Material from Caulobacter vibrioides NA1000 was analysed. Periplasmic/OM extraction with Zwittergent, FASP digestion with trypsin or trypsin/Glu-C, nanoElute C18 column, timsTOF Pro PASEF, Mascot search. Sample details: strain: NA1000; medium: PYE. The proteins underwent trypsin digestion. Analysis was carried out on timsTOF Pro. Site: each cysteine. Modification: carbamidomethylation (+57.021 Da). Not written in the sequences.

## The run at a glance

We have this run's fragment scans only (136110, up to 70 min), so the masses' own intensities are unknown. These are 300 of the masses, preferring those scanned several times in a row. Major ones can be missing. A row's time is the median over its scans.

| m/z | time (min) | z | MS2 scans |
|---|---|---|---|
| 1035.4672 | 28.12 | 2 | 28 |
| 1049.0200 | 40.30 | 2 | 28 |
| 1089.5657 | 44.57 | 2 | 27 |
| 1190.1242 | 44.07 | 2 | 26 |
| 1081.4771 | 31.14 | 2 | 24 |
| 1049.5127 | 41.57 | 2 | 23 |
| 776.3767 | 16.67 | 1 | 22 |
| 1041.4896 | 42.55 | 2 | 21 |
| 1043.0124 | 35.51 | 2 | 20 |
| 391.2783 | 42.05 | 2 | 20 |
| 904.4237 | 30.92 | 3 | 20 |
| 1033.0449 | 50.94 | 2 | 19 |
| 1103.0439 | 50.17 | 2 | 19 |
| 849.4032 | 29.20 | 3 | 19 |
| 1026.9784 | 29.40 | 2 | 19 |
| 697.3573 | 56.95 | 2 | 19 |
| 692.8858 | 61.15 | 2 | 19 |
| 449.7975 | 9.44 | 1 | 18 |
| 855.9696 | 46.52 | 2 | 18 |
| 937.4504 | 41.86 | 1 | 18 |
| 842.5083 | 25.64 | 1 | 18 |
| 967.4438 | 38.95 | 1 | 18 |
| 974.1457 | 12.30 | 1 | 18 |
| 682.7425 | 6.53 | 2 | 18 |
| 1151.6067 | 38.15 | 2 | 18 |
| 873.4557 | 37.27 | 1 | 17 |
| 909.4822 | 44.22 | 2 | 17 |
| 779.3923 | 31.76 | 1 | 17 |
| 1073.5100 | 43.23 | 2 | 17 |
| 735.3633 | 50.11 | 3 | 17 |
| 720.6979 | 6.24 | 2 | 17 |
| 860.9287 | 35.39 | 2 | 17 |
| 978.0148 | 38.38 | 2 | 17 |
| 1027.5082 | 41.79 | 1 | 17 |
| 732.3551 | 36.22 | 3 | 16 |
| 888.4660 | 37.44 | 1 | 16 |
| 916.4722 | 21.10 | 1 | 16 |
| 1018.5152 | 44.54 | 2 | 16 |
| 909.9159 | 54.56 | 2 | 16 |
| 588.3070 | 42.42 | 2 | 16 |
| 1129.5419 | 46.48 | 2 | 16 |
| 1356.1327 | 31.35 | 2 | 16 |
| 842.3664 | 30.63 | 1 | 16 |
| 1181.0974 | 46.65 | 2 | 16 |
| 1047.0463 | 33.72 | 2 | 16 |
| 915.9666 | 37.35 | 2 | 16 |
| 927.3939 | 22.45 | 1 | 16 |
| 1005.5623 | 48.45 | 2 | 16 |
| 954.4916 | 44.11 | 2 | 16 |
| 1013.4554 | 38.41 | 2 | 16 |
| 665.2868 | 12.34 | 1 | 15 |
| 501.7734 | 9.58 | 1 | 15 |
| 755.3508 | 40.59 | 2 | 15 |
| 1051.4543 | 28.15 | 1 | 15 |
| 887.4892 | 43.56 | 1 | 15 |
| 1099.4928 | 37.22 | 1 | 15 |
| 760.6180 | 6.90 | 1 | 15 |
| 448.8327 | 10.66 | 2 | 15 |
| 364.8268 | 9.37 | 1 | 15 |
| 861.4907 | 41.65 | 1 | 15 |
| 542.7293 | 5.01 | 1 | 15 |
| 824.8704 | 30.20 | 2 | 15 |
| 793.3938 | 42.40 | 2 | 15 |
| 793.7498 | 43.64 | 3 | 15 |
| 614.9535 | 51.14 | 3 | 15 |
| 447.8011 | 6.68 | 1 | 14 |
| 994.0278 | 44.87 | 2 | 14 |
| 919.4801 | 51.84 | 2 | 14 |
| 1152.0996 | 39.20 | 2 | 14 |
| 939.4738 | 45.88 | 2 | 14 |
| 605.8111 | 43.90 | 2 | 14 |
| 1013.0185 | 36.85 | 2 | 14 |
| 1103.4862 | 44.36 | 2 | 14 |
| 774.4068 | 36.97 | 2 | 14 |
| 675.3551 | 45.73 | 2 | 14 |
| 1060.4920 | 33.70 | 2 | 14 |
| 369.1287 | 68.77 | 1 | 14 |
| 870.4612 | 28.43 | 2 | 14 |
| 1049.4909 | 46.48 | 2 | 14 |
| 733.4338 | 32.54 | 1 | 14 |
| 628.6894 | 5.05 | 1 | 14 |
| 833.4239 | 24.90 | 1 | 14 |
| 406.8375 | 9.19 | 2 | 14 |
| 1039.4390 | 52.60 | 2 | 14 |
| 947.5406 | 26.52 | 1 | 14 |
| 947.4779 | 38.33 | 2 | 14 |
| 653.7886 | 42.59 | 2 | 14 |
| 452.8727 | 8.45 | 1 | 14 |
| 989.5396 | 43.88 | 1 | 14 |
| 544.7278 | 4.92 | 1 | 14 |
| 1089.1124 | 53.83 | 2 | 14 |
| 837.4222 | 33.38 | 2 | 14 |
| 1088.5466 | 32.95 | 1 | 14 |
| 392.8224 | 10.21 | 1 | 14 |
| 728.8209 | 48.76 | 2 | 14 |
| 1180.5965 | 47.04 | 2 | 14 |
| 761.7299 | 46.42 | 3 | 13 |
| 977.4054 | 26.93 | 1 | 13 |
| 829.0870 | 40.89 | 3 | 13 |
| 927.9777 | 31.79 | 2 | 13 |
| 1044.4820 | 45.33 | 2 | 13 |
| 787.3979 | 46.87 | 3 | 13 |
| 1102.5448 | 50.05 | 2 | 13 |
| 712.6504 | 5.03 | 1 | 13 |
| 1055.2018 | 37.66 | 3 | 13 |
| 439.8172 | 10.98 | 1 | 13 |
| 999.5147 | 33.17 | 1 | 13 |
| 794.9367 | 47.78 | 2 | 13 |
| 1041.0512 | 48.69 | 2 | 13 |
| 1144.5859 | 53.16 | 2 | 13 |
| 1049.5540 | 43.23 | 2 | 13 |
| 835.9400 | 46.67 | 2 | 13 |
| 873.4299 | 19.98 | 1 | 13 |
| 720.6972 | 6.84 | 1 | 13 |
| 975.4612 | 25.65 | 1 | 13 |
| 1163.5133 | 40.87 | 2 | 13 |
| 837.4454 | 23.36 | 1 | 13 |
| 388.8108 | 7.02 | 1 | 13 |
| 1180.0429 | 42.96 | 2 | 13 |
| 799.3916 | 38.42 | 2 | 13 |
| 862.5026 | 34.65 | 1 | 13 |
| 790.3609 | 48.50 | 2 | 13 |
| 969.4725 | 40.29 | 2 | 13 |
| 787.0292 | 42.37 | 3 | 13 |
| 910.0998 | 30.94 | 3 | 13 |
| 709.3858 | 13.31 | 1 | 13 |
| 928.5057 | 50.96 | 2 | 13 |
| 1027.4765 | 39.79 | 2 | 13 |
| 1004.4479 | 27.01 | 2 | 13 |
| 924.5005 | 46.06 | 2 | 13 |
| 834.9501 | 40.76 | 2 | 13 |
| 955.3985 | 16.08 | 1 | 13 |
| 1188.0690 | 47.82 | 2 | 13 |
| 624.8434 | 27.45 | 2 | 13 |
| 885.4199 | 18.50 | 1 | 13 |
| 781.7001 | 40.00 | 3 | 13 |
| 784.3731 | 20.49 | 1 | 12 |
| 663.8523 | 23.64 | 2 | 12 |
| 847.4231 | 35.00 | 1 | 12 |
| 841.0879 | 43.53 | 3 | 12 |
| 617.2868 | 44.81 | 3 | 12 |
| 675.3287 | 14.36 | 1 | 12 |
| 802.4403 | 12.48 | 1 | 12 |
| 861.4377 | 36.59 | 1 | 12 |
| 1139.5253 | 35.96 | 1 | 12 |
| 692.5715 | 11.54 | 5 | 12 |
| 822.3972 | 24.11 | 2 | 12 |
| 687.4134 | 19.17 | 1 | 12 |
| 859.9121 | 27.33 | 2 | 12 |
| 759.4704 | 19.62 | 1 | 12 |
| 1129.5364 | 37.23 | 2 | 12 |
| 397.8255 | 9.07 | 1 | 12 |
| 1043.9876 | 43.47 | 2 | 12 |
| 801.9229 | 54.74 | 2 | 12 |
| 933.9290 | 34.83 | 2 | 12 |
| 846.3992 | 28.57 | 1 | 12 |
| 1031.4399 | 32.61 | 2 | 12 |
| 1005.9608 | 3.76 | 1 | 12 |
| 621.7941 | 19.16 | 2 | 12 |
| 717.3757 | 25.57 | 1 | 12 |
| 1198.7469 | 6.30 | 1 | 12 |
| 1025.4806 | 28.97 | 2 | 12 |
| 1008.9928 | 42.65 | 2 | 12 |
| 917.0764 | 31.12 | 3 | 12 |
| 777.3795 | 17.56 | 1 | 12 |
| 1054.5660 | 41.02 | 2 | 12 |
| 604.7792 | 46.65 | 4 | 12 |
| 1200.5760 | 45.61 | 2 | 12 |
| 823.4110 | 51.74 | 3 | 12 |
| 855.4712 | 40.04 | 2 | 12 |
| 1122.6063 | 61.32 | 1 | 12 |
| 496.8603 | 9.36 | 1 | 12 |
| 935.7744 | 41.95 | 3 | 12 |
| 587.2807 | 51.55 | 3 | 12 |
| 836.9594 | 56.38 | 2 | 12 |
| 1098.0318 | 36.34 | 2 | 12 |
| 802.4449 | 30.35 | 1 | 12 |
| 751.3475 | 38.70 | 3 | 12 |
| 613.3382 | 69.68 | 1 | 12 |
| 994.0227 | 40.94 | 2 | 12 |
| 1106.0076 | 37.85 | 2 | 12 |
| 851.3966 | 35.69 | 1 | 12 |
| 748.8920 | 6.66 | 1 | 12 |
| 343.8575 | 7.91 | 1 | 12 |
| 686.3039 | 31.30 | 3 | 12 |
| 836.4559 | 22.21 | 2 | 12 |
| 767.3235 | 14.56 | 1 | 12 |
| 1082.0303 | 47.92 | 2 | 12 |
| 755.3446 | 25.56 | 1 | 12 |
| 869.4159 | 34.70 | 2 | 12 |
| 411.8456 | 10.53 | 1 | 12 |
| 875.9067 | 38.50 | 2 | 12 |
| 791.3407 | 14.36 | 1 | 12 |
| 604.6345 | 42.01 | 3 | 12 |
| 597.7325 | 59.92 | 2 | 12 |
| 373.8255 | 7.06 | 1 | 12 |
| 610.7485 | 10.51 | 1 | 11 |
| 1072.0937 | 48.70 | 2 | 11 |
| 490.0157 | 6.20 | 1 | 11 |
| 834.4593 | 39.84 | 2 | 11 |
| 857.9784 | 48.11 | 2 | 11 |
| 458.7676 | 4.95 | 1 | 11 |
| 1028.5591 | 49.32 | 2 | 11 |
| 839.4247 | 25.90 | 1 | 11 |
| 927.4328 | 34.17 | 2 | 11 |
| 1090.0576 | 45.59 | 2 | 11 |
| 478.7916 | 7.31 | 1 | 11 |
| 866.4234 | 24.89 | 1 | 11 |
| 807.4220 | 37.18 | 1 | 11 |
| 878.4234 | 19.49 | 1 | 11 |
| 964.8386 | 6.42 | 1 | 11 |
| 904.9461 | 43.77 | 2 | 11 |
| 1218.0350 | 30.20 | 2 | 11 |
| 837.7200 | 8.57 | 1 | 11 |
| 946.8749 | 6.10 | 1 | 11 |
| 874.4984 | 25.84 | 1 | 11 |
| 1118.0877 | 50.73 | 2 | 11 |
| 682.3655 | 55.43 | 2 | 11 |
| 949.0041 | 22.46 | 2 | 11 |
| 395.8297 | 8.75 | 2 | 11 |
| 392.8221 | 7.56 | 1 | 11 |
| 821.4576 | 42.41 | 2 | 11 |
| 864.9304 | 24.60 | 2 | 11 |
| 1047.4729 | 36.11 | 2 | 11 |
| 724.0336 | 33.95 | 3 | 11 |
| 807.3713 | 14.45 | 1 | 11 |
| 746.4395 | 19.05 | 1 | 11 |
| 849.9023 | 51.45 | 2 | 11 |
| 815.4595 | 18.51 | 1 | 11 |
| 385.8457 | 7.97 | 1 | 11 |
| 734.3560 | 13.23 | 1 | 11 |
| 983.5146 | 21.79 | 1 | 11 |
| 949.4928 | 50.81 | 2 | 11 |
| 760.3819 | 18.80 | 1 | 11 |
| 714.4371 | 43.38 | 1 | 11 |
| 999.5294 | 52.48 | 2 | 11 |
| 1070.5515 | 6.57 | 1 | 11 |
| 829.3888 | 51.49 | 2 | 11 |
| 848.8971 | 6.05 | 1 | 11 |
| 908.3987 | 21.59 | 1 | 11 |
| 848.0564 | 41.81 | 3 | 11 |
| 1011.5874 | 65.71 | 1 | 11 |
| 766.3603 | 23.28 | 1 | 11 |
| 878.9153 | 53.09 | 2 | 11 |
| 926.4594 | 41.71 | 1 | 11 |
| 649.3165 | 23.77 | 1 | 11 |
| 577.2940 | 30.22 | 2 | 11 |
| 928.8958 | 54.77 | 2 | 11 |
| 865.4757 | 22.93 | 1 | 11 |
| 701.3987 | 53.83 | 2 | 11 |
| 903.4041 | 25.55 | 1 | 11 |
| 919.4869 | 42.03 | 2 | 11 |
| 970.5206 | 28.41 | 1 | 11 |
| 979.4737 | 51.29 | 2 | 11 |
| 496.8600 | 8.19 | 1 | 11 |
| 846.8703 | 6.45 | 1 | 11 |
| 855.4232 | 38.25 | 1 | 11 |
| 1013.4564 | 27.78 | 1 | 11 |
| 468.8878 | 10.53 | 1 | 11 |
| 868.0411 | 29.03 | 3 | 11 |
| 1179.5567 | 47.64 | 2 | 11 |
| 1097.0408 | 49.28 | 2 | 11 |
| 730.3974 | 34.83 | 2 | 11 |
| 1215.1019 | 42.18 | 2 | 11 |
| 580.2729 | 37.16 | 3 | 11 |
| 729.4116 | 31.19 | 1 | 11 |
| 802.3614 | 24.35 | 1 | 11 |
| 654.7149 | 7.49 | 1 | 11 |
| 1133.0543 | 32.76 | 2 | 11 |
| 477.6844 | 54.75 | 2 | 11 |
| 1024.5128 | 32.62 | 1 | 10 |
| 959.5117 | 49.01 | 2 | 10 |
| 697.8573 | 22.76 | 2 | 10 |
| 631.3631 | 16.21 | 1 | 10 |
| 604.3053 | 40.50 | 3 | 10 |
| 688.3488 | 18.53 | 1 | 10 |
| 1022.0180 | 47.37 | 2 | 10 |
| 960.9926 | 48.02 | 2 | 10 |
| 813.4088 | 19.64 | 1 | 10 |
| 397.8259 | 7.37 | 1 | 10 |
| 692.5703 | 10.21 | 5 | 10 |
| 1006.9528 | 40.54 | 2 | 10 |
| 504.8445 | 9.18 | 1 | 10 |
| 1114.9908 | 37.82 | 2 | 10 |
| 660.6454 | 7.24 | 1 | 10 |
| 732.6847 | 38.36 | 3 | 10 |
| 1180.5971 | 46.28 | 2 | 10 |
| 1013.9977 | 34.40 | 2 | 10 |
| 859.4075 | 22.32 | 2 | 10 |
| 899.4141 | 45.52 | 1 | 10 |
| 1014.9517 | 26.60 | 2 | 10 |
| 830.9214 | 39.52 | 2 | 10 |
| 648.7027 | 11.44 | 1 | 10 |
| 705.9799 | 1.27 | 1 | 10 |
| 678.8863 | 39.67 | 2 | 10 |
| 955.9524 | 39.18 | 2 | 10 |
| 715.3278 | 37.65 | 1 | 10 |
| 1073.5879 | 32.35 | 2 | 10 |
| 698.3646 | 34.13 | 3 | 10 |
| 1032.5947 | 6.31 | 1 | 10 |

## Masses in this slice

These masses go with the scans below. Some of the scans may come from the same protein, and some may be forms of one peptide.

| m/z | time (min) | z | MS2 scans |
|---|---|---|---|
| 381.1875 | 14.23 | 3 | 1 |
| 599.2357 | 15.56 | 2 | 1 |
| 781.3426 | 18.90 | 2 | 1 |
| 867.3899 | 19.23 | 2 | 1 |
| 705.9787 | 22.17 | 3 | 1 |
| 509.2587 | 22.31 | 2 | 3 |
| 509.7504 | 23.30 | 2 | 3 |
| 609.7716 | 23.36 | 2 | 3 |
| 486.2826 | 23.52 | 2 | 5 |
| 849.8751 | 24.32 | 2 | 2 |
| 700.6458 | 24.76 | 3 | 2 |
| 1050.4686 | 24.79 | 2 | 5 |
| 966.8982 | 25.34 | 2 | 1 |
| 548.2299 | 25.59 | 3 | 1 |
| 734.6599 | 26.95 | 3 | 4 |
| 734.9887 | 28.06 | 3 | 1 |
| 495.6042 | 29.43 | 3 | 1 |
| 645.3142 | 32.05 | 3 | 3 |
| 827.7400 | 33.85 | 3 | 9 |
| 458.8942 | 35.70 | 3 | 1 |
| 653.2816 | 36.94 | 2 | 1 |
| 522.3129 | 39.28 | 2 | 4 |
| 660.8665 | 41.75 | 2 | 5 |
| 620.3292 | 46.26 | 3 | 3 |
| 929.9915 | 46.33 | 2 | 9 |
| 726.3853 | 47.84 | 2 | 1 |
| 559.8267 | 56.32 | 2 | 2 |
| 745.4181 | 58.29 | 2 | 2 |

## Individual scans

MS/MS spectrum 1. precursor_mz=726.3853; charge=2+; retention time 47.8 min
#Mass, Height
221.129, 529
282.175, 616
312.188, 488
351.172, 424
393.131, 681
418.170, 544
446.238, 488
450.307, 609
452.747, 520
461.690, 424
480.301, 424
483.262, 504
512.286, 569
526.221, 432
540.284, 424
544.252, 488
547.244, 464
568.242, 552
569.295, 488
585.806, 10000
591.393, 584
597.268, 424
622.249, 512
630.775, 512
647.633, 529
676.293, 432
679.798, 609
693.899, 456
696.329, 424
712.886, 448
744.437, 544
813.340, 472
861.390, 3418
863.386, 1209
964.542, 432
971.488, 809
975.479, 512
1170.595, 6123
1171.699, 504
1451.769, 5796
ID: APIPVLPTVHYNM
Assignment confidence: very low
Protein: Succinate dehydrogenase flavoprotein subunit (CCNA_03642, A0A0H3CCQ9), if the peptide is right
Marked peaks: y10²⁺ = 585.806, b6 = 591.393, y7 = 861.390, y10 = 1170.595, precursor = 1451.769

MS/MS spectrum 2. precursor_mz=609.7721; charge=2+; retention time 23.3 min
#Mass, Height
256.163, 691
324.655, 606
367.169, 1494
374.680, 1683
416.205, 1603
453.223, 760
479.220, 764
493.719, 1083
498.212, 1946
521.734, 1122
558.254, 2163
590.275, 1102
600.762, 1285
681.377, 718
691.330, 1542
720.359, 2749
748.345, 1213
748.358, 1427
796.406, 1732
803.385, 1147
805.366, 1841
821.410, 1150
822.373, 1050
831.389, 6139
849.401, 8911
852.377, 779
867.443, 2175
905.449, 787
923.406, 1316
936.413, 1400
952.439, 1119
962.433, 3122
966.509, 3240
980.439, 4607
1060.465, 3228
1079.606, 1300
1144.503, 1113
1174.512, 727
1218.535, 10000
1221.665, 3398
ID: TGHAMLHTMYG
Assignment confidence: high
Protein: Succinate dehydrogenase flavoprotein subunit (CCNA_03642, A0A0H3CCQ9)
Marked peaks: b4 = 367.169, b7²⁺ = 374.680, b8-H2O²⁺ = 416.205, b5 = 498.212, y9-H2O²⁺ = 521.734, precursor-H2O²⁺ = 600.762, a7 = 720.359, b7 = 748.358, a8 = 821.410, b8-H2O = 831.389, b8 = 849.401, y7 = 852.377, y8 = 923.406, a9 = 952.439, b9-H2O = 962.433, b9 = 980.439, y9 = 1060.465, precursor = 1218.535

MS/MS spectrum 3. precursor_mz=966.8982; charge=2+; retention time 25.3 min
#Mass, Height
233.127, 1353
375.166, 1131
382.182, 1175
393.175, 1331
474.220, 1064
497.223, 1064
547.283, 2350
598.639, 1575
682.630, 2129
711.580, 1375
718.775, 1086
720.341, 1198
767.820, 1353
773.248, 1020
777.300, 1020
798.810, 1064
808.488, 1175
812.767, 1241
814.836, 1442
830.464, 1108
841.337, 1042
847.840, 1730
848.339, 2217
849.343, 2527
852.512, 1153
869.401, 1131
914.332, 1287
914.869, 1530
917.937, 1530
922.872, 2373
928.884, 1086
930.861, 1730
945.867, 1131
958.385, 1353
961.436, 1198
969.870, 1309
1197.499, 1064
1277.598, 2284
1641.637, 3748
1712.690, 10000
ID: unidentified

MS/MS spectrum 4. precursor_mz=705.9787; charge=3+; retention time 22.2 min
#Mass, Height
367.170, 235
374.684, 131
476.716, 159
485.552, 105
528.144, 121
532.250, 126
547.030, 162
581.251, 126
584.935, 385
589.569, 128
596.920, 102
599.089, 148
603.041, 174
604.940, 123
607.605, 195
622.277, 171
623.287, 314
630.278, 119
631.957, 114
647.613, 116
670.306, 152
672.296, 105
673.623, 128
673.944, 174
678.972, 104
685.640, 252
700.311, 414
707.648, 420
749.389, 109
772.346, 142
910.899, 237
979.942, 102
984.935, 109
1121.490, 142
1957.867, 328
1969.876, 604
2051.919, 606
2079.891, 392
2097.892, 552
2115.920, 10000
Against scan 2, the neutral mass is about 897.38 Da heavier. Recurring here: scan 2's b4 and b7²⁺. Moved by the same mass: that scan's y9 to 1957.867 (y17 here).
ID: TGHAMLHTM(ox)YGQSLAHDTE
Assignment confidence: medium
Also possible: TGHAM(ox)LHTMYGQSLAHDTE - very low
Same sequence; the site is what is uncertain.
Protein: Succinate dehydrogenase flavoprotein subunit (CCNA_03642, A0A0H3CCQ9)
Marked peaks, assuming the first: b4 = 367.170, b7²⁺ = 374.684, y16³⁺ = 607.605, y18³⁺ = 672.296, precursor-NH3³⁺ = 700.311, y7 = 772.346, y16²⁺ = 910.899, b18²⁺ = 984.935, y17 = 1957.867, precursor = 2115.920

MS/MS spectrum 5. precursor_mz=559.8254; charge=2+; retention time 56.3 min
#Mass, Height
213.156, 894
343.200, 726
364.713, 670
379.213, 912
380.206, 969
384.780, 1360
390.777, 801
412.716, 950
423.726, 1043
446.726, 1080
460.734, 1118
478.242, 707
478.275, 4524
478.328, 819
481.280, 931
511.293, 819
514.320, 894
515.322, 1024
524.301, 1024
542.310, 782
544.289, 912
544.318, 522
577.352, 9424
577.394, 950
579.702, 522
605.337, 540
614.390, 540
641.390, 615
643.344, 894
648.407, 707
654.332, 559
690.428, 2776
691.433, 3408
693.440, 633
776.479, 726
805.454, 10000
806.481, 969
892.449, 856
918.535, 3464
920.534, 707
ID: SLIDLVVFGR
Assignment confidence: fairly high
Protein: Succinate dehydrogenase flavoprotein subunit (CCNA_03642, A0A0H3CCQ9)
Marked peaks: y3 = 379.213, y4 = 478.275, a5 = 514.320, b5-H2O = 524.301, b5 = 542.310, y5 = 577.352, b6 = 641.390, y6 = 690.428, y7 = 805.454, y8 = 918.535

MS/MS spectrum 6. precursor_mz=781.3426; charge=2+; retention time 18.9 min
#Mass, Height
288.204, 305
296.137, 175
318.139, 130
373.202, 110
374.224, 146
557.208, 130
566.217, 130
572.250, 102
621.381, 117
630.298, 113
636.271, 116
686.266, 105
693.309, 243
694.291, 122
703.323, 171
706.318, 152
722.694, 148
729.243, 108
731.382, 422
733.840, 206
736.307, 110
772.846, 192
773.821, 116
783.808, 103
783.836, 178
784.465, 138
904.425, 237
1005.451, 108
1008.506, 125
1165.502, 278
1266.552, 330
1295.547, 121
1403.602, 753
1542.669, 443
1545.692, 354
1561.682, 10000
ID: SAHTCTGDGNAMALR
Assignment confidence: high
Protein: Succinate dehydrogenase flavoprotein subunit (CCNA_03642, A0A0H3CCQ9)
Marked peaks: y2 = 288.204, b3 = 296.137, b5 = 557.208, y13-H2O²⁺ = 693.309, b14²⁺ = 694.291, precursor-NH3²⁺ = 772.846, y9 = 904.425, y11 = 1165.502, y12 = 1266.552, y13 = 1403.602, precursor = 1561.682

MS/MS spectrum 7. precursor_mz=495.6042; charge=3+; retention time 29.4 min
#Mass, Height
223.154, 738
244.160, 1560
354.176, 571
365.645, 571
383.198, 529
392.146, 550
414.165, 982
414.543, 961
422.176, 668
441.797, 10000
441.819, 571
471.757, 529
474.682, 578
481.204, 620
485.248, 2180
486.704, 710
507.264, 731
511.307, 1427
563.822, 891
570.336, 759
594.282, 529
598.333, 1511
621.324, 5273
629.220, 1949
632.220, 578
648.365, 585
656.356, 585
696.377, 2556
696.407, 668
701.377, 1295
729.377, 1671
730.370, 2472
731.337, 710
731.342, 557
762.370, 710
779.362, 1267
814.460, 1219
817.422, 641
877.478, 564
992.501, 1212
ID: none found

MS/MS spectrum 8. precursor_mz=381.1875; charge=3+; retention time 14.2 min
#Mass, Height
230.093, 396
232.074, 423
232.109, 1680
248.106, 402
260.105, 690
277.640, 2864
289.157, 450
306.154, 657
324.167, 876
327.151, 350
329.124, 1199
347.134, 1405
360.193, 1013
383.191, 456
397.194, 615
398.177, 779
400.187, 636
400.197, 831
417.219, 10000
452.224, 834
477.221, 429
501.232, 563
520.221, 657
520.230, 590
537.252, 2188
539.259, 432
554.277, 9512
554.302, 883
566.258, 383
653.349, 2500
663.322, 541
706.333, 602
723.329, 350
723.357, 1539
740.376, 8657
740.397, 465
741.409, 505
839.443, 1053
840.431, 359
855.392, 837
ID: AACVSVHGANR
Assignment confidence: high
Protein: Succinate dehydrogenase flavoprotein subunit (CCNA_03642, A0A0H3CCQ9)
Marked peaks: int. AC = 232.074, int. CV-CO = 232.109, int. CV = 260.105, y5²⁺ = 277.640, y2 = 289.157, int. SVH-H2O = 306.154, int. SVH = 324.167, int. CVS-H2O = 329.124, int. CVS = 347.134, y3 = 360.193, y4-NH3 = 400.197, y4 = 417.219, y5-NH3 = 537.252, y5 = 554.277, y6 = 653.349, y7-NH3 = 723.357, y7 = 740.376, y8 = 839.443

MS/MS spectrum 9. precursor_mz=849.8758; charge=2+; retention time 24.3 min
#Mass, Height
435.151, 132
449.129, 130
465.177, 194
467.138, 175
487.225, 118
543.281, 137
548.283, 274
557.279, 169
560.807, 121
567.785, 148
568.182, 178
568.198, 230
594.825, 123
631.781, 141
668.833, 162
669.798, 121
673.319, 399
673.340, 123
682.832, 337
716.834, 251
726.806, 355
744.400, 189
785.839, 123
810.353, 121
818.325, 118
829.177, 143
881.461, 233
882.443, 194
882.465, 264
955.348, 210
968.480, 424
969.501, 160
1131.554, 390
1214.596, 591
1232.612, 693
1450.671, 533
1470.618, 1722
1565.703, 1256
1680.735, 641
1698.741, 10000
ID: IDYRPVHSYTMSDD
Assignment confidence: high
Protein: Succinate dehydrogenase flavoprotein subunit (CCNA_03642, A0A0H3CCQ9)
Marked peaks: int. TMSD = 435.151, y4-H2O = 449.129, y4 = 467.138, int. VHSY = 487.225, b4 = 548.283, b9-H2O²⁺ = 557.279, y5 = 568.198, b11-H2O²⁺ = 673.319, b12-H2O²⁺ = 716.834, y12-H2O²⁺ = 726.806, b6 = 744.400, b7 = 881.461, b7 iso1 = 882.465, y8 = 955.348, b8 = 968.480, b9 = 1131.554, b10-H2O = 1214.596, b10 = 1232.612, b12 = 1450.671, y12 = 1470.618, b13 = 1565.703, precursor = 1698.741

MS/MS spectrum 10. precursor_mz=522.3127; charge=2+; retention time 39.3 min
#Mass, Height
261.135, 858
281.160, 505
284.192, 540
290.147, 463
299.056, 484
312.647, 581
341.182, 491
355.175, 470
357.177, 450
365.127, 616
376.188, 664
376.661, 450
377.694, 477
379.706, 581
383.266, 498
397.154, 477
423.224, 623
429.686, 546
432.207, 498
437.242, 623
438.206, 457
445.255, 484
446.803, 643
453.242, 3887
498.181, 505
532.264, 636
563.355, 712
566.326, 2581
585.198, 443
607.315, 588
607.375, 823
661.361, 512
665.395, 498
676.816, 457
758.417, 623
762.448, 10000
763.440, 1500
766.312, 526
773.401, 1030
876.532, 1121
ID: APIPVLPTVH
Assignment confidence: medium
Protein: Succinate dehydrogenase flavoprotein subunit (CCNA_03642, A0A0H3CCQ9), if the peptide is right
Marked peaks: y4 = 453.242, y5 = 566.326, y6 = 665.395, y7 = 762.448

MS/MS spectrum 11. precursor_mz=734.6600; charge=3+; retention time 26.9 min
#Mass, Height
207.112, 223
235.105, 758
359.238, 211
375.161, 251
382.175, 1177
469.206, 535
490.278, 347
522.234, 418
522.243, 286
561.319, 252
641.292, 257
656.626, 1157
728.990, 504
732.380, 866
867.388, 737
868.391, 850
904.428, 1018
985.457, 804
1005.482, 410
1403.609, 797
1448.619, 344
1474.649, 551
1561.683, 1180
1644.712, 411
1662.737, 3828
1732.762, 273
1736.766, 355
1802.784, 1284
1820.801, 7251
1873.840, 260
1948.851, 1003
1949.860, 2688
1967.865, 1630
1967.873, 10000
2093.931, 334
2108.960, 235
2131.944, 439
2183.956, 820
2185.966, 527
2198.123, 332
ID: AYFSATSAHTCTGDGNAMALR
Assignment confidence: high
Protein: Succinate dehydrogenase flavoprotein subunit (CCNA_03642, A0A0H3CCQ9)
Marked peaks: a2 = 207.112, b2 = 235.105, y3 = 359.238, b3 = 382.175, b4 = 469.206, y4 = 490.278, b5-H2O = 522.234, y5 = 561.319, b6 = 641.292, y19³⁺ = 656.626, precursor-NH3³⁺ = 728.990, y7 = 732.380, y17²⁺ = 867.388, y9 = 904.428, y10 = 1005.482, y13 = 1403.609, y14 = 1474.649, y15 = 1561.683, y16-H2O = 1644.712, y16 = 1662.737, y18-H2O = 1802.784, y18 = 1820.801, y19-H2O = 1949.860, y19 = 1967.873

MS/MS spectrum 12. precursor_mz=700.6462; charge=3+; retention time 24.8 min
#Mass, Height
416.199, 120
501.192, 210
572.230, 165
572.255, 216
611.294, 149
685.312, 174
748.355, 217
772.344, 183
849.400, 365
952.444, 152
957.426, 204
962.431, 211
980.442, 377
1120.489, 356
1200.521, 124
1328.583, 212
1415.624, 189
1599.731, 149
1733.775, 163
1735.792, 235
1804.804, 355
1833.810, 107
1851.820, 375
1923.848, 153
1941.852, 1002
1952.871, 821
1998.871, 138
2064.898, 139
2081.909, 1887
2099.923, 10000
Against scan 2, the neutral mass is about 881.39 Da heavier. The peaks in common include that scan's b7, b8 and b9. Shifted by that mass: that scan's y8 to 1804.804 (y16 here), y9 to 1941.852 (y17 here).
ID: TGHAMLHTMYGQSLAHDTE
Assignment confidence: high
Protein: Succinate dehydrogenase flavoprotein subunit (CCNA_03642, A0A0H3CCQ9)
Marked peaks: b8-H2O²⁺ = 416.199, y4 = 501.192, y5 = 572.230, b10²⁺ = 572.255, b6 = 611.294, y6 = 685.312, b7 = 748.355, y7 = 772.344, b8 = 849.400, a9 = 952.444, y9 = 957.426, b9-H2O = 962.431, b9 = 980.442, y10 = 1120.489, b11 = 1200.521, b12 = 1328.583, b13 = 1415.624, b15 = 1599.731, y16 = 1804.804, b17-H2O = 1833.810, b17 = 1851.820, y17-H2O = 1923.848, y17 = 1941.852, b18 = 1952.871, y18 = 1998.871, precursor = 2099.923

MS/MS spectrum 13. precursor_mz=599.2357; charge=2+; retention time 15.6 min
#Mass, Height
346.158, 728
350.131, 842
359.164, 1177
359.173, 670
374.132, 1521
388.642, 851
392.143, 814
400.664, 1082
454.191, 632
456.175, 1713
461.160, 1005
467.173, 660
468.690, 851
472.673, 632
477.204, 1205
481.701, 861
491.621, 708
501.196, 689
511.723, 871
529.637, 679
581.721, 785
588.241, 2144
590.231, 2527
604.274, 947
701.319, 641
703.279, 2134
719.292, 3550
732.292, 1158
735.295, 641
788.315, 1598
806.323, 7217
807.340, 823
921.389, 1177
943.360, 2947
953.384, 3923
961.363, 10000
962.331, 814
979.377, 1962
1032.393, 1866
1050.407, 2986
ID: EDFSDRNDAE
Assignment confidence: high
Protein: Succinate dehydrogenase flavoprotein subunit (CCNA_03642, A0A0H3CCQ9)
Marked peaks: int. DFS = 350.131, int. SDR = 359.164, b3-H2O = 374.132, b3 = 392.143, b4-H2O = 461.160, y8-NH3²⁺ = 468.690, y8²⁺ = 477.204, precursor-H2O²⁺ = 590.231, y5 = 604.274, y6 = 719.292, b6-H2O = 732.292, y7-H2O = 788.315, y7 = 806.323, y8 = 953.384, b8-H2O = 961.363, b8-NH3 = 962.331, b8 = 979.377, b9-H2O = 1032.393, b9 = 1050.407

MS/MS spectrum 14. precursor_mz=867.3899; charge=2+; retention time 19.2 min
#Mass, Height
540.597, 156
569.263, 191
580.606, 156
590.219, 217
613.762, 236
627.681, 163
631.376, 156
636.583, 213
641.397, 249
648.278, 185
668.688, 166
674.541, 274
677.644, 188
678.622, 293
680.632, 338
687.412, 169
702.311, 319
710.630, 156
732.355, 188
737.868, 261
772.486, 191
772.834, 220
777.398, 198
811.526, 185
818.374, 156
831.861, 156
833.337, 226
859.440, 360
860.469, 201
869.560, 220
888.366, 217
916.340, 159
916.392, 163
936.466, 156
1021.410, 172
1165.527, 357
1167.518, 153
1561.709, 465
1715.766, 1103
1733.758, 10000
ID: ATSAHTCTGDGNAMALR
Assignment confidence: low
Protein: Succinate dehydrogenase flavoprotein subunit (CCNA_03642, A0A0H3CCQ9), if the peptide is right
Marked peaks: b6 = 569.263, y13²⁺ = 702.311, y15-NH3²⁺ = 772.834, y16²⁺ = 831.861, y11 = 1165.527, y15 = 1561.709, precursor = 1733.758

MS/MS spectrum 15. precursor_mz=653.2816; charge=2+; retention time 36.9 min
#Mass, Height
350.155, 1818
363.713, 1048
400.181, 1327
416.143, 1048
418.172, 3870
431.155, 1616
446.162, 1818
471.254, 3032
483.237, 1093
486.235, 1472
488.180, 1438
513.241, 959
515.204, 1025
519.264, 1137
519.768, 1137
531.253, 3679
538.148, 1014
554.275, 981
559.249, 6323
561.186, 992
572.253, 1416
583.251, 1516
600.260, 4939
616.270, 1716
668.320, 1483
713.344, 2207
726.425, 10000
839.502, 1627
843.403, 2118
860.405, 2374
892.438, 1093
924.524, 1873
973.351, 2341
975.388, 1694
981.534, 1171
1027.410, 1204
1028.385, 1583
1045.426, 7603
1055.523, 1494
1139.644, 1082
ID: GSDWLGDQDAIE
Assignment confidence: medium
Protein: Succinate dehydrogenase flavoprotein subunit (CCNA_03642, A0A0H3CCQ9), if the peptide is right
Marked peaks: int. GDQD = 416.143, a4 = 418.172, b4 = 446.162, a5 = 531.253, b5 = 559.249, b6 = 616.270, y8 = 860.405, b10-H2O = 1027.410, b10-NH3 = 1028.385, b10 = 1045.426

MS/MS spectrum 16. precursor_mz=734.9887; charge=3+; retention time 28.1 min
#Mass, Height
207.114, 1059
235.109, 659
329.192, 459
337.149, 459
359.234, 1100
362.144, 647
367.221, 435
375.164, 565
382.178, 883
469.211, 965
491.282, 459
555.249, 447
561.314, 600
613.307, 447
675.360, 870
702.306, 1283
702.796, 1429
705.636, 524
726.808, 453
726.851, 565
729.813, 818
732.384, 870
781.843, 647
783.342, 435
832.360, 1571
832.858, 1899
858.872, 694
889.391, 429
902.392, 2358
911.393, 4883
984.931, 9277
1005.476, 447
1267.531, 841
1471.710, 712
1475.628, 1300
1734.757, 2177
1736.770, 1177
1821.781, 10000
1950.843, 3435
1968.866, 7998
ID: not identified

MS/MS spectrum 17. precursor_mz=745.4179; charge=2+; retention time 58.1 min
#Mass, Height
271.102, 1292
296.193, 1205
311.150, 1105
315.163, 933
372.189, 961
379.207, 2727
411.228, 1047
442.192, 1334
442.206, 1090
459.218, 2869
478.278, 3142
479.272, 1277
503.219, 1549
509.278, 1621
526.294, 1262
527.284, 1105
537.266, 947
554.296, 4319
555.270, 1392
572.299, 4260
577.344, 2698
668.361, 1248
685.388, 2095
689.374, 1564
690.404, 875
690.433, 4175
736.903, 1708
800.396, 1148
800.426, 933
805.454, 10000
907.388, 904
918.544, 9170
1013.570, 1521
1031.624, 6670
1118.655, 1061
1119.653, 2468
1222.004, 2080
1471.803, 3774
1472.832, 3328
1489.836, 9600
Compared with scan 5, this peptide measures about 371.19 Da heavier. Shared peaks include scan 5's y3, y4, y5, y6, y7 and y8.
ID: LGSNSLIDLVVFGR
Assignment confidence: high
Protein: Succinate dehydrogenase flavoprotein subunit (CCNA_03642, A0A0H3CCQ9)
Marked peaks: b4 = 372.189, y3 = 379.207, b5-NH3 = 442.192, b5 = 459.218, y4 = 478.278, b6-H2O = 554.296, b6-NH3 = 555.270, b6 = 572.299, y5 = 577.344, b7-NH3 = 668.361, b7 = 685.388, y6 = 690.433, precursor-NH3²⁺ = 736.903, b8 = 800.426, y7 = 805.454, y8 = 918.544, y9 = 1031.624, y10 = 1118.655, precursor = 1489.836

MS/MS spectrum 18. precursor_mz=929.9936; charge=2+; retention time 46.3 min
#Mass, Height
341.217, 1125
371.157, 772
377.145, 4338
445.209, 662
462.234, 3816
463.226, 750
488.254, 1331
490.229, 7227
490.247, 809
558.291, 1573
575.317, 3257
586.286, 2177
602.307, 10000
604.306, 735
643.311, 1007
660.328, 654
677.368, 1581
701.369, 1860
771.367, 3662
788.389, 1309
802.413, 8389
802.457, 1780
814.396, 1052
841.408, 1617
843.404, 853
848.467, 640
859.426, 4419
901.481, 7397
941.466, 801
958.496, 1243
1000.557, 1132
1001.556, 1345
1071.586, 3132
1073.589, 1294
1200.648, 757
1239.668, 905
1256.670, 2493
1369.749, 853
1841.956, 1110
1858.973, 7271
ID: FDNLIGQAVVTVNGAANR
Assignment confidence: high
Protein: Succinate dehydrogenase flavoprotein subunit (CCNA_03642, A0A0H3CCQ9)
Marked peaks: int. NLI = 341.217, b3 = 377.145, a4 = 462.234, y5 = 488.254, b4 = 490.229, b5-NH3 = 586.286, y6 = 602.307, b6-NH3 = 643.311, b6 = 660.328, y7 = 701.369, b7-NH3 = 771.367, b7 = 788.389, y8 = 802.413, b8-H2O = 841.408, b8 = 859.426, y9 = 901.481, b9-NH3 = 941.466, b9 = 958.496, y10 = 1000.557, y10 iso1 = 1001.556, y11 = 1071.586, b12-H2O = 1239.668, y13 = 1256.670, y14 = 1369.749, precursor = 1858.973

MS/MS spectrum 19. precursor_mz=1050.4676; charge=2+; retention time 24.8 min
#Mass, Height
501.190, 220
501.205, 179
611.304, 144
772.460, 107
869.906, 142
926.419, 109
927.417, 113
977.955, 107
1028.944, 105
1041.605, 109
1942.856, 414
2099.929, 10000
ID: TGHAMLHTMYGQSLAHDTE
Assignment confidence: low
Protein: Succinate dehydrogenase flavoprotein subunit (CCNA_03642, A0A0H3CCQ9), if the peptide is right
Marked peaks: y4 = 501.190, b6 = 611.304, b17²⁺ = 926.419, precursor = 2099.929

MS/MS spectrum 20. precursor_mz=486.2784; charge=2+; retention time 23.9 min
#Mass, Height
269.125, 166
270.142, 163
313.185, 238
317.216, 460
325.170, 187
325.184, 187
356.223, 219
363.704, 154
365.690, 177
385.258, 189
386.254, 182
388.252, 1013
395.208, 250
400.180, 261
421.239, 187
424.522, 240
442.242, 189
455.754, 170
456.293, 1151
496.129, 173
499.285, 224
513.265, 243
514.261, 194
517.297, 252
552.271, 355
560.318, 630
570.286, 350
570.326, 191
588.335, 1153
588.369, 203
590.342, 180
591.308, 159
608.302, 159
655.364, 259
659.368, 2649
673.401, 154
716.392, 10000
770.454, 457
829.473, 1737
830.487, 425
ID: AALGAAQ(deam)AGLK
Assignment confidence: high
Protein: Succinate dehydrogenase flavoprotein subunit (CCNA_03642, A0A0H3CCQ9)
Marked peaks: b4 = 313.185, y3 = 317.216, y4 = 388.252, y10-NH3²⁺ = 442.242, y5 = 517.297, y6 = 588.335, y7 = 659.368, y8 = 716.392, y9 = 829.473

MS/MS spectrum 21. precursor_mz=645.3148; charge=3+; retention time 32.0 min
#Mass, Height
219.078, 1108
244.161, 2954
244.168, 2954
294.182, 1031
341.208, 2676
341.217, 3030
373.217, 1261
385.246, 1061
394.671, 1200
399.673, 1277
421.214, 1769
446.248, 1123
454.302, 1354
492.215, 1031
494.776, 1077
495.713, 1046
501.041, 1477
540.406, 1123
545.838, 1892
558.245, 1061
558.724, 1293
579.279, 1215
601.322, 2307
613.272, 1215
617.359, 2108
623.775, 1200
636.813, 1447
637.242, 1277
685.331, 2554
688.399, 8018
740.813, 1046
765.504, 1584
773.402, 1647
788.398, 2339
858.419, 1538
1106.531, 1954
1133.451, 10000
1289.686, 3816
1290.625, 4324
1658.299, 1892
ID: PVHSYTMSDDIAYIPPK
Assignment confidence: high
Protein: Succinate dehydrogenase flavoprotein subunit (CCNA_03642, A0A0H3CCQ9)
Marked peaks: int. MS = 219.078, y2 = 244.168, y3 = 341.217, b4 = 421.214, y4 = 454.302, y5 = 617.359, b11²⁺ = 623.775, b6 = 685.331, y6 = 688.399, b13²⁺ = 740.813, b10 = 1133.451

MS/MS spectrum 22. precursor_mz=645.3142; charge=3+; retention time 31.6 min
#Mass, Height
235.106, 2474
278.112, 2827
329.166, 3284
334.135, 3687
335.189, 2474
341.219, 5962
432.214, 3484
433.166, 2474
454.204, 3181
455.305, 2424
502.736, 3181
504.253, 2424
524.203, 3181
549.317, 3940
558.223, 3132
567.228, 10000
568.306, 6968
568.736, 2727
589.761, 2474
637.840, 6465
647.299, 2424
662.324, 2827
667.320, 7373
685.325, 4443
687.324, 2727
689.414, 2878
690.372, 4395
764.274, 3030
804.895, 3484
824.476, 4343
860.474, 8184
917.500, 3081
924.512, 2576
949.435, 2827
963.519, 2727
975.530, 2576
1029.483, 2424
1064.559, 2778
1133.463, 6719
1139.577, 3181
Same precursor as scan 21 and at about the same time. The peaks in common include that scan's b6, b10 and y3.
ID: PVHSYTMSDDIAYIPPK
Assignment confidence: low
Protein: Succinate dehydrogenase flavoprotein subunit (CCNA_03642, A0A0H3CCQ9), if the peptide is right
Marked peaks: y3 = 341.219, b10-H2O²⁺ = 558.223, b10²⁺ = 567.228, b6-H2O = 667.320, b6 = 685.325, b10 = 1133.463

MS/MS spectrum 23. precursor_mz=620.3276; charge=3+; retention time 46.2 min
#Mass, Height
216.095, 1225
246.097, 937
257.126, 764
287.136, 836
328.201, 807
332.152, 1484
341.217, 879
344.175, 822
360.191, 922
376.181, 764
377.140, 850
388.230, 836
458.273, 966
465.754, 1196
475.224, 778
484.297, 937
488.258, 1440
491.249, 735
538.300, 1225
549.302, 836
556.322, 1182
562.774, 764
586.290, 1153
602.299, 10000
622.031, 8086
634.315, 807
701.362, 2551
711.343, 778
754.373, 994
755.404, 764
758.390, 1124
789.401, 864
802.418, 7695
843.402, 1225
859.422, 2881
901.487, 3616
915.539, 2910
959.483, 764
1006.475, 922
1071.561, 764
The same neutral mass as scan 18, in a different charge state and at about the same time. Shared peaks include scan 18's b3, b8, y5, y6, y7, y8 and y9.
ID: FDNLIGQAVVTVNGAANR
Assignment confidence: fairly high
Protein: Succinate dehydrogenase flavoprotein subunit (CCNA_03642, A0A0H3CCQ9)
Marked peaks: int. GQA = 257.126, int. NLI = 341.217, b3 = 377.140, y5 = 488.258, b5-NH3 = 586.290, y6 = 602.299, y7 = 701.362, y8 = 802.418, b8 = 859.422, y9 = 901.487

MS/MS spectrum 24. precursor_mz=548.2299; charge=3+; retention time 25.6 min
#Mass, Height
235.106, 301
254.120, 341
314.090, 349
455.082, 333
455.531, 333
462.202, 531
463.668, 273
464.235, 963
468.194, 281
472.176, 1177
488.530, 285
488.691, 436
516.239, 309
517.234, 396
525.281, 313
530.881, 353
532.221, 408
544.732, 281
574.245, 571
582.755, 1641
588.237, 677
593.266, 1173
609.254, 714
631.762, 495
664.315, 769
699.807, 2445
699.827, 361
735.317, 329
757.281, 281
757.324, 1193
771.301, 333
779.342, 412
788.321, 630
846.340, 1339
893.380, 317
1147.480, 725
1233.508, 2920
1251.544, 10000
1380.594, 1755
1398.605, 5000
Compared with scan 13, this peptide measures about 445.21 Da heavier. Moved by the same mass, divided by the ion's charge: that scan's y7 to 1251.544 (y10 here), y8 to 1398.605 (y11 here), y8²⁺ to 699.807 (y11²⁺ here).
ID: EDFSDRNDAEWMK
Assignment confidence: high
Protein: Succinate dehydrogenase flavoprotein subunit (CCNA_03642, A0A0H3CCQ9)
Marked peaks: int. FS = 235.106, y3 = 464.235, y8-H2O²⁺ = 516.239, y9-NH3²⁺ = 574.245, y9²⁺ = 582.755, y4 = 593.266, y5 = 664.315, y11²⁺ = 699.807, y12²⁺ = 757.324, y6 = 779.342, b7-H2O = 846.340, y7 = 893.380, y9-NH3 = 1147.480, y10-H2O = 1233.508, y10 = 1251.544, y11-H2O = 1380.594, y11 = 1398.605

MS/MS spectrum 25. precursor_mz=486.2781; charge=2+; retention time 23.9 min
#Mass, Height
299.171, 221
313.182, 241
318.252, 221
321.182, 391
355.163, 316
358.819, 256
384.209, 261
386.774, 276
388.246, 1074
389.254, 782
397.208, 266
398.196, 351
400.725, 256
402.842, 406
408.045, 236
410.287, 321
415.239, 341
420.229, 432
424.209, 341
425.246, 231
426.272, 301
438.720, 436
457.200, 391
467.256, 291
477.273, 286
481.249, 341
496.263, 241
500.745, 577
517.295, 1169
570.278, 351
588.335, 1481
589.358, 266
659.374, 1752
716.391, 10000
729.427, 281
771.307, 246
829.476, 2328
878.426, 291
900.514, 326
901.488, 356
Same precursor as scan 20 and at about the same time. The peaks in common include scan 20's b4, y5, y6, y7, y8 and y9.
ID: AALGAAQ(deam)AGLK
Assignment confidence: fairly high
Protein: Succinate dehydrogenase flavoprotein subunit (CCNA_03642, A0A0H3CCQ9)
Marked peaks: b4 = 313.182, y9²⁺ = 415.239, precursor-H2O²⁺ = 477.273, y5 = 517.295, y6 = 588.335, y7 = 659.374, y8 = 716.391, y9 = 829.476, y10 = 900.514

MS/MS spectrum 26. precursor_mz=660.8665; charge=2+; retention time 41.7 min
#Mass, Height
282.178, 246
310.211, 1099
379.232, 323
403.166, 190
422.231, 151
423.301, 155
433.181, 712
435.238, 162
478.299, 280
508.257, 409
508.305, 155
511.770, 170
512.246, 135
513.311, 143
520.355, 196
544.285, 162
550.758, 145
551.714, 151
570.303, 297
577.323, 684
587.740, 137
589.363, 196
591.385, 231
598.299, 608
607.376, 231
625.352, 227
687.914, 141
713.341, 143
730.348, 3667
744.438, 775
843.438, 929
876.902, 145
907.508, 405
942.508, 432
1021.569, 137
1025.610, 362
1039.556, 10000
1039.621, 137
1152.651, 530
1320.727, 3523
ID: APIPVLPTVHYN
Assignment confidence: high
Protein: Succinate dehydrogenase flavoprotein subunit (CCNA_03642, A0A0H3CCQ9)
Marked peaks: b3 = 282.178, int. IPV = 310.211, b4 = 379.232, y3 = 433.181, b5 = 478.299, y9-NH3²⁺ = 511.770, b10²⁺ = 513.311, b6 = 591.385, int. PTVHY = 598.299, int. PVLPTV = 607.376, y11²⁺ = 625.352, y6 = 730.348, y7 = 843.438, y8 = 942.508, b10 = 1025.610, y9 = 1039.556, y10 = 1152.651, precursor = 1320.727

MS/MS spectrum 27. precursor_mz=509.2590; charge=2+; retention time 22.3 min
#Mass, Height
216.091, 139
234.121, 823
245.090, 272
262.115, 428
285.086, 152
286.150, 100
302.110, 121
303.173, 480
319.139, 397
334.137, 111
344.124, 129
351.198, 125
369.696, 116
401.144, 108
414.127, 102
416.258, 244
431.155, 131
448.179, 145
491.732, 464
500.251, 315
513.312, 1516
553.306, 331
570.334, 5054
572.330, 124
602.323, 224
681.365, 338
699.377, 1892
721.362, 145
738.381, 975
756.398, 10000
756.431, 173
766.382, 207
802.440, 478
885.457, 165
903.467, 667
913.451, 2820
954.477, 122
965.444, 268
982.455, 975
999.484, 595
ID: NFGEGPIQR
Assignment confidence: high
Protein: Succinate dehydrogenase flavoprotein subunit (CCNA_03642, A0A0H3CCQ9)
Marked peaks: a2 = 234.121, b2-NH3 = 245.090, b2 = 262.115, y2-NH3 = 286.150, b3-NH3 = 302.110, y2 = 303.173, b3 = 319.139, int. FGE = 334.137, y7-H2O²⁺ = 369.696, y3 = 416.258, b4-NH3 = 431.155, b4 = 448.179, precursor-H2O²⁺ = 500.251, y4 = 513.312, y5-NH3 = 553.306, y5 = 570.334, y6-H2O = 681.365, y6 = 699.377, y7-H2O = 738.381, y7 = 756.398, y8-H2O = 885.457, y8 = 903.467

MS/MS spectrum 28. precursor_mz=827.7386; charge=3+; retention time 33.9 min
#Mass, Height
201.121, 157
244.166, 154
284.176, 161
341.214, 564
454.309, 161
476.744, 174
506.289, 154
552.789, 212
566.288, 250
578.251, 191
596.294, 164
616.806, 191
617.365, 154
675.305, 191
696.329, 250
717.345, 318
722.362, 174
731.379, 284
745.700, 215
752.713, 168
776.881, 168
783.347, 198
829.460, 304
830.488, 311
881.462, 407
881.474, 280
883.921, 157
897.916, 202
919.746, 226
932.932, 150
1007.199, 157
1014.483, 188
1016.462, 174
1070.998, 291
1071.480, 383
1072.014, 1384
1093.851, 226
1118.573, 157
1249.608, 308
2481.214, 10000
Relative to scan 21, this peptide measures about 547.27 Da heavier. The peaks in common include scan 21's y2, y3, y4 and y5.
ID: IDYRPVHSYTMSDDIAYIPPK
Assignment confidence: fairly high
Protein: Succinate dehydrogenase flavoprotein subunit (CCNA_03642, A0A0H3CCQ9)
Marked peaks: a2 = 201.121, y2 = 244.166, y3 = 341.214, y4 = 454.309, b9²⁺ = 566.288, b10²⁺ = 616.806, y5 = 617.365, b13²⁺ = 783.347, b7 = 881.462, b16²⁺ = 932.932, b18²⁺ = 1070.998, y10 = 1118.573, y11 = 1249.608, precursor = 2481.214

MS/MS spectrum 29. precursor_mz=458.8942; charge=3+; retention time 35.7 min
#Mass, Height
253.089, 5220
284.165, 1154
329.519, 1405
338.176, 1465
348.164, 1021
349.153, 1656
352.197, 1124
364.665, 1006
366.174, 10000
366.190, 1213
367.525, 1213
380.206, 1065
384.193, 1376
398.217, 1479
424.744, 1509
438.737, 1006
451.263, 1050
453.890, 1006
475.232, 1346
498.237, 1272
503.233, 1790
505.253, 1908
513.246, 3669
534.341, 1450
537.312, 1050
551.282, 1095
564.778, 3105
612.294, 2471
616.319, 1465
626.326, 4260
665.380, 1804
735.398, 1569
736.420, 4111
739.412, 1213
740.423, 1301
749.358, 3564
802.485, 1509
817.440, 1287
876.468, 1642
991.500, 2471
ID: DHIFLHLDHLD
Assignment confidence: high
Protein: Succinate dehydrogenase flavoprotein subunit (CCNA_03642, A0A0H3CCQ9)
Marked peaks: b2 = 253.089, a3 = 338.176, b3-H2O = 348.164, b3 = 366.174, y3 = 384.193, int. HIF = 398.217, b7²⁺ = 438.737, int. HLDH = 503.233, y8²⁺ = 505.253, b4 = 513.246, b9²⁺ = 564.778, y5 = 612.294, b5 = 626.326, y6 = 749.358, b7 = 876.468, b8 = 991.500

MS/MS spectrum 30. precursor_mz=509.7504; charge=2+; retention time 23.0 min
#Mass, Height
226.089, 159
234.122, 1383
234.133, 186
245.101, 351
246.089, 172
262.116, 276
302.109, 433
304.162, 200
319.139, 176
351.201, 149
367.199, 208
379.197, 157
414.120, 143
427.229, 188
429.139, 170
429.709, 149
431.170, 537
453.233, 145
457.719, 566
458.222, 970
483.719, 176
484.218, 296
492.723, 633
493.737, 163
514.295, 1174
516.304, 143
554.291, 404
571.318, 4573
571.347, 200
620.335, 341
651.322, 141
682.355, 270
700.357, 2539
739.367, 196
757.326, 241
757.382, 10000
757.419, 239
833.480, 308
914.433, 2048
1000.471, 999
Relative to scan 27, this peptide measures about 0.98 Da heavier. Recurring here: that scan's b2 and b3. Moved by the same mass: that scan's y2 to 304.162, y4 to 514.295, y5 to 571.318, y6 to 700.357, y7 to 757.382.
ID: NFGEGPIQ(deam)R
Assignment confidence: high
Protein: Succinate dehydrogenase flavoprotein subunit (CCNA_03642, A0A0H3CCQ9)
Marked peaks: a2 = 234.122, b2 = 262.116, b3-NH3 = 302.109, y2 = 304.162, b3 = 319.139, y7²⁺ = 379.197, y4 = 514.295, y5-NH3 = 554.291, y5 = 571.318, y6-H2O = 682.355, y6 = 700.357, y7-H2O = 739.367, y7 = 757.382

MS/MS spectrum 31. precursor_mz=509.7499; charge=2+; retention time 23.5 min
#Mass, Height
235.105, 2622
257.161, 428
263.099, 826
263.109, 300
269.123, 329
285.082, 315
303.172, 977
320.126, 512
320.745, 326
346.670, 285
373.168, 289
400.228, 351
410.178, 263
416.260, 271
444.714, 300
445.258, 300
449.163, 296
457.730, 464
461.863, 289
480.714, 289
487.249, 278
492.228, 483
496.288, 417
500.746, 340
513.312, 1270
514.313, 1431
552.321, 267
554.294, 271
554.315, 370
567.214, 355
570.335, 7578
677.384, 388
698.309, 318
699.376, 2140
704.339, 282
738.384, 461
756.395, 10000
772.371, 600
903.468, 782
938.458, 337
Against scan 27, this peptide measures about 0.98 Da heavier. Recurring here: scan 27's y2, y3, y4, y5, y6, y7 and y8. Shifted by that mass: scan 27's b2 to 263.099, b3 to 320.126, b4 to 449.163.
ID: N(deam)FGEGPIQR
Assignment confidence: high
Protein: Succinate dehydrogenase flavoprotein subunit (CCNA_03642, A0A0H3CCQ9)
Marked peaks: a2 = 235.105, y4²⁺ = 257.161, b2 = 263.099, y2 = 303.172, b3 = 320.126, y3 = 416.260, b4 = 449.163, y4-NH3 = 496.288, precursor-H2O²⁺ = 500.746, y4 = 513.312, y5 = 570.335, b7-H2O = 698.309, y6 = 699.376, y7-H2O = 738.384, y7 = 756.395, y8 = 903.468

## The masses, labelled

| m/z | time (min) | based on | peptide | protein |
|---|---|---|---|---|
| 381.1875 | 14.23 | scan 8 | AACVSVHGANR | Succinate dehydrogenase flavoprotein subunit (A0A0H3CCQ9) |
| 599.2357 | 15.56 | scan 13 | EDFSDRNDAE | Succinate dehydrogenase flavoprotein subunit (A0A0H3CCQ9) |
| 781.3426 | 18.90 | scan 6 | SAHTCTGDGNAMALR | Succinate dehydrogenase flavoprotein subunit (A0A0H3CCQ9) |
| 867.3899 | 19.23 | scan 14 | ATSAHTCTGDGNAMALR (uncertain) | Succinate dehydrogenase flavoprotein subunit (A0A0H3CCQ9), if the peptide is right |
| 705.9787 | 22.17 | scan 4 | TGHAMLHTM(ox)YGQSLAHDTE (site uncertain) | Succinate dehydrogenase flavoprotein subunit (A0A0H3CCQ9) |
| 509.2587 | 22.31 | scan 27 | NFGEGPIQR | Succinate dehydrogenase flavoprotein subunit (A0A0H3CCQ9) |
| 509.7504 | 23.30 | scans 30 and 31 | N(deam)FGEGPIQR | Succinate dehydrogenase flavoprotein subunit (A0A0H3CCQ9) |
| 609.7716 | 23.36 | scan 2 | TGHAMLHTMYG | Succinate dehydrogenase flavoprotein subunit (A0A0H3CCQ9) |
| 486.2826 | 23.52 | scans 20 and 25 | AALGAAQ(deam)AGLK | Succinate dehydrogenase flavoprotein subunit (A0A0H3CCQ9) |
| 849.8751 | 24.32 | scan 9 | IDYRPVHSYTMSDD | Succinate dehydrogenase flavoprotein subunit (A0A0H3CCQ9) |
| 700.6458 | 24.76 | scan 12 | TGHAMLHTMYGQSLAHDTE | Succinate dehydrogenase flavoprotein subunit (A0A0H3CCQ9) |
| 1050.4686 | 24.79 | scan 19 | TGHAMLHTMYGQSLAHDTE (uncertain) | Succinate dehydrogenase flavoprotein subunit (A0A0H3CCQ9), if the peptide is right |
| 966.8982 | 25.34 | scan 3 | unlabelled | - |
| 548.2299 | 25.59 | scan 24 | EDFSDRNDAEWMK | Succinate dehydrogenase flavoprotein subunit (A0A0H3CCQ9) |
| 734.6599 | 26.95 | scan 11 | AYFSATSAHTCTGDGNAMALR | Succinate dehydrogenase flavoprotein subunit (A0A0H3CCQ9) |
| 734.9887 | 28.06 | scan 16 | unlabelled | - |
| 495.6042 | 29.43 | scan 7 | unlabelled | - |
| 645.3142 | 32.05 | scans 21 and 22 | PVHSYTMSDDIAYIPPK | Succinate dehydrogenase flavoprotein subunit (A0A0H3CCQ9) |
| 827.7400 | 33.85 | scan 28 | IDYRPVHSYTMSDDIAYIPPK | Succinate dehydrogenase flavoprotein subunit (A0A0H3CCQ9) |
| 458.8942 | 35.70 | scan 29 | DHIFLHLDHLD | Succinate dehydrogenase flavoprotein subunit (A0A0H3CCQ9) |
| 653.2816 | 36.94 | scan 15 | GSDWLGDQDAIE (uncertain) | Succinate dehydrogenase flavoprotein subunit (A0A0H3CCQ9), if the peptide is right |
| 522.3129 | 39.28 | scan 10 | APIPVLPTVH (uncertain) | Succinate dehydrogenase flavoprotein subunit (A0A0H3CCQ9), if the peptide is right |
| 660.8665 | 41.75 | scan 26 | APIPVLPTVHYN | Succinate dehydrogenase flavoprotein subunit (A0A0H3CCQ9) |
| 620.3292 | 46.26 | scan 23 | FDNLIGQAVVTVNGAANR | Succinate dehydrogenase flavoprotein subunit (A0A0H3CCQ9) |
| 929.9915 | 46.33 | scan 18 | FDNLIGQAVVTVNGAANR | Succinate dehydrogenase flavoprotein subunit (A0A0H3CCQ9) |
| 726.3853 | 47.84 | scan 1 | APIPVLPTVHYNM (only a guess) | Succinate dehydrogenase flavoprotein subunit (A0A0H3CCQ9), if the peptide is right |
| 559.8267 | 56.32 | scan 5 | SLIDLVVFGR | Succinate dehydrogenase flavoprotein subunit (A0A0H3CCQ9) |
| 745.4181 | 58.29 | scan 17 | LGSNSLIDLVVFGR | Succinate dehydrogenase flavoprotein subunit (A0A0H3CCQ9) |

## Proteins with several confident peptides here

- Scans 2, 4, 5, 6, 8, 9, 11, 12, 13, 17, 18, 20, 21, 23, 24, 25, 26, 27, 28, 29, 30 and 31: 17 peptides of Succinate dehydrogenase flavoprotein subunit (CCNA_03642, A0A0H3CCQ9). These scans cover residues 25-35, 128-136, 144-162, 210-230, 310-320, 346-357, 390-414, 517-534, 544-556 and 571-591 of its 595 residues. Scans 1, 10, 14, 15, 19 and 22 may belong here too.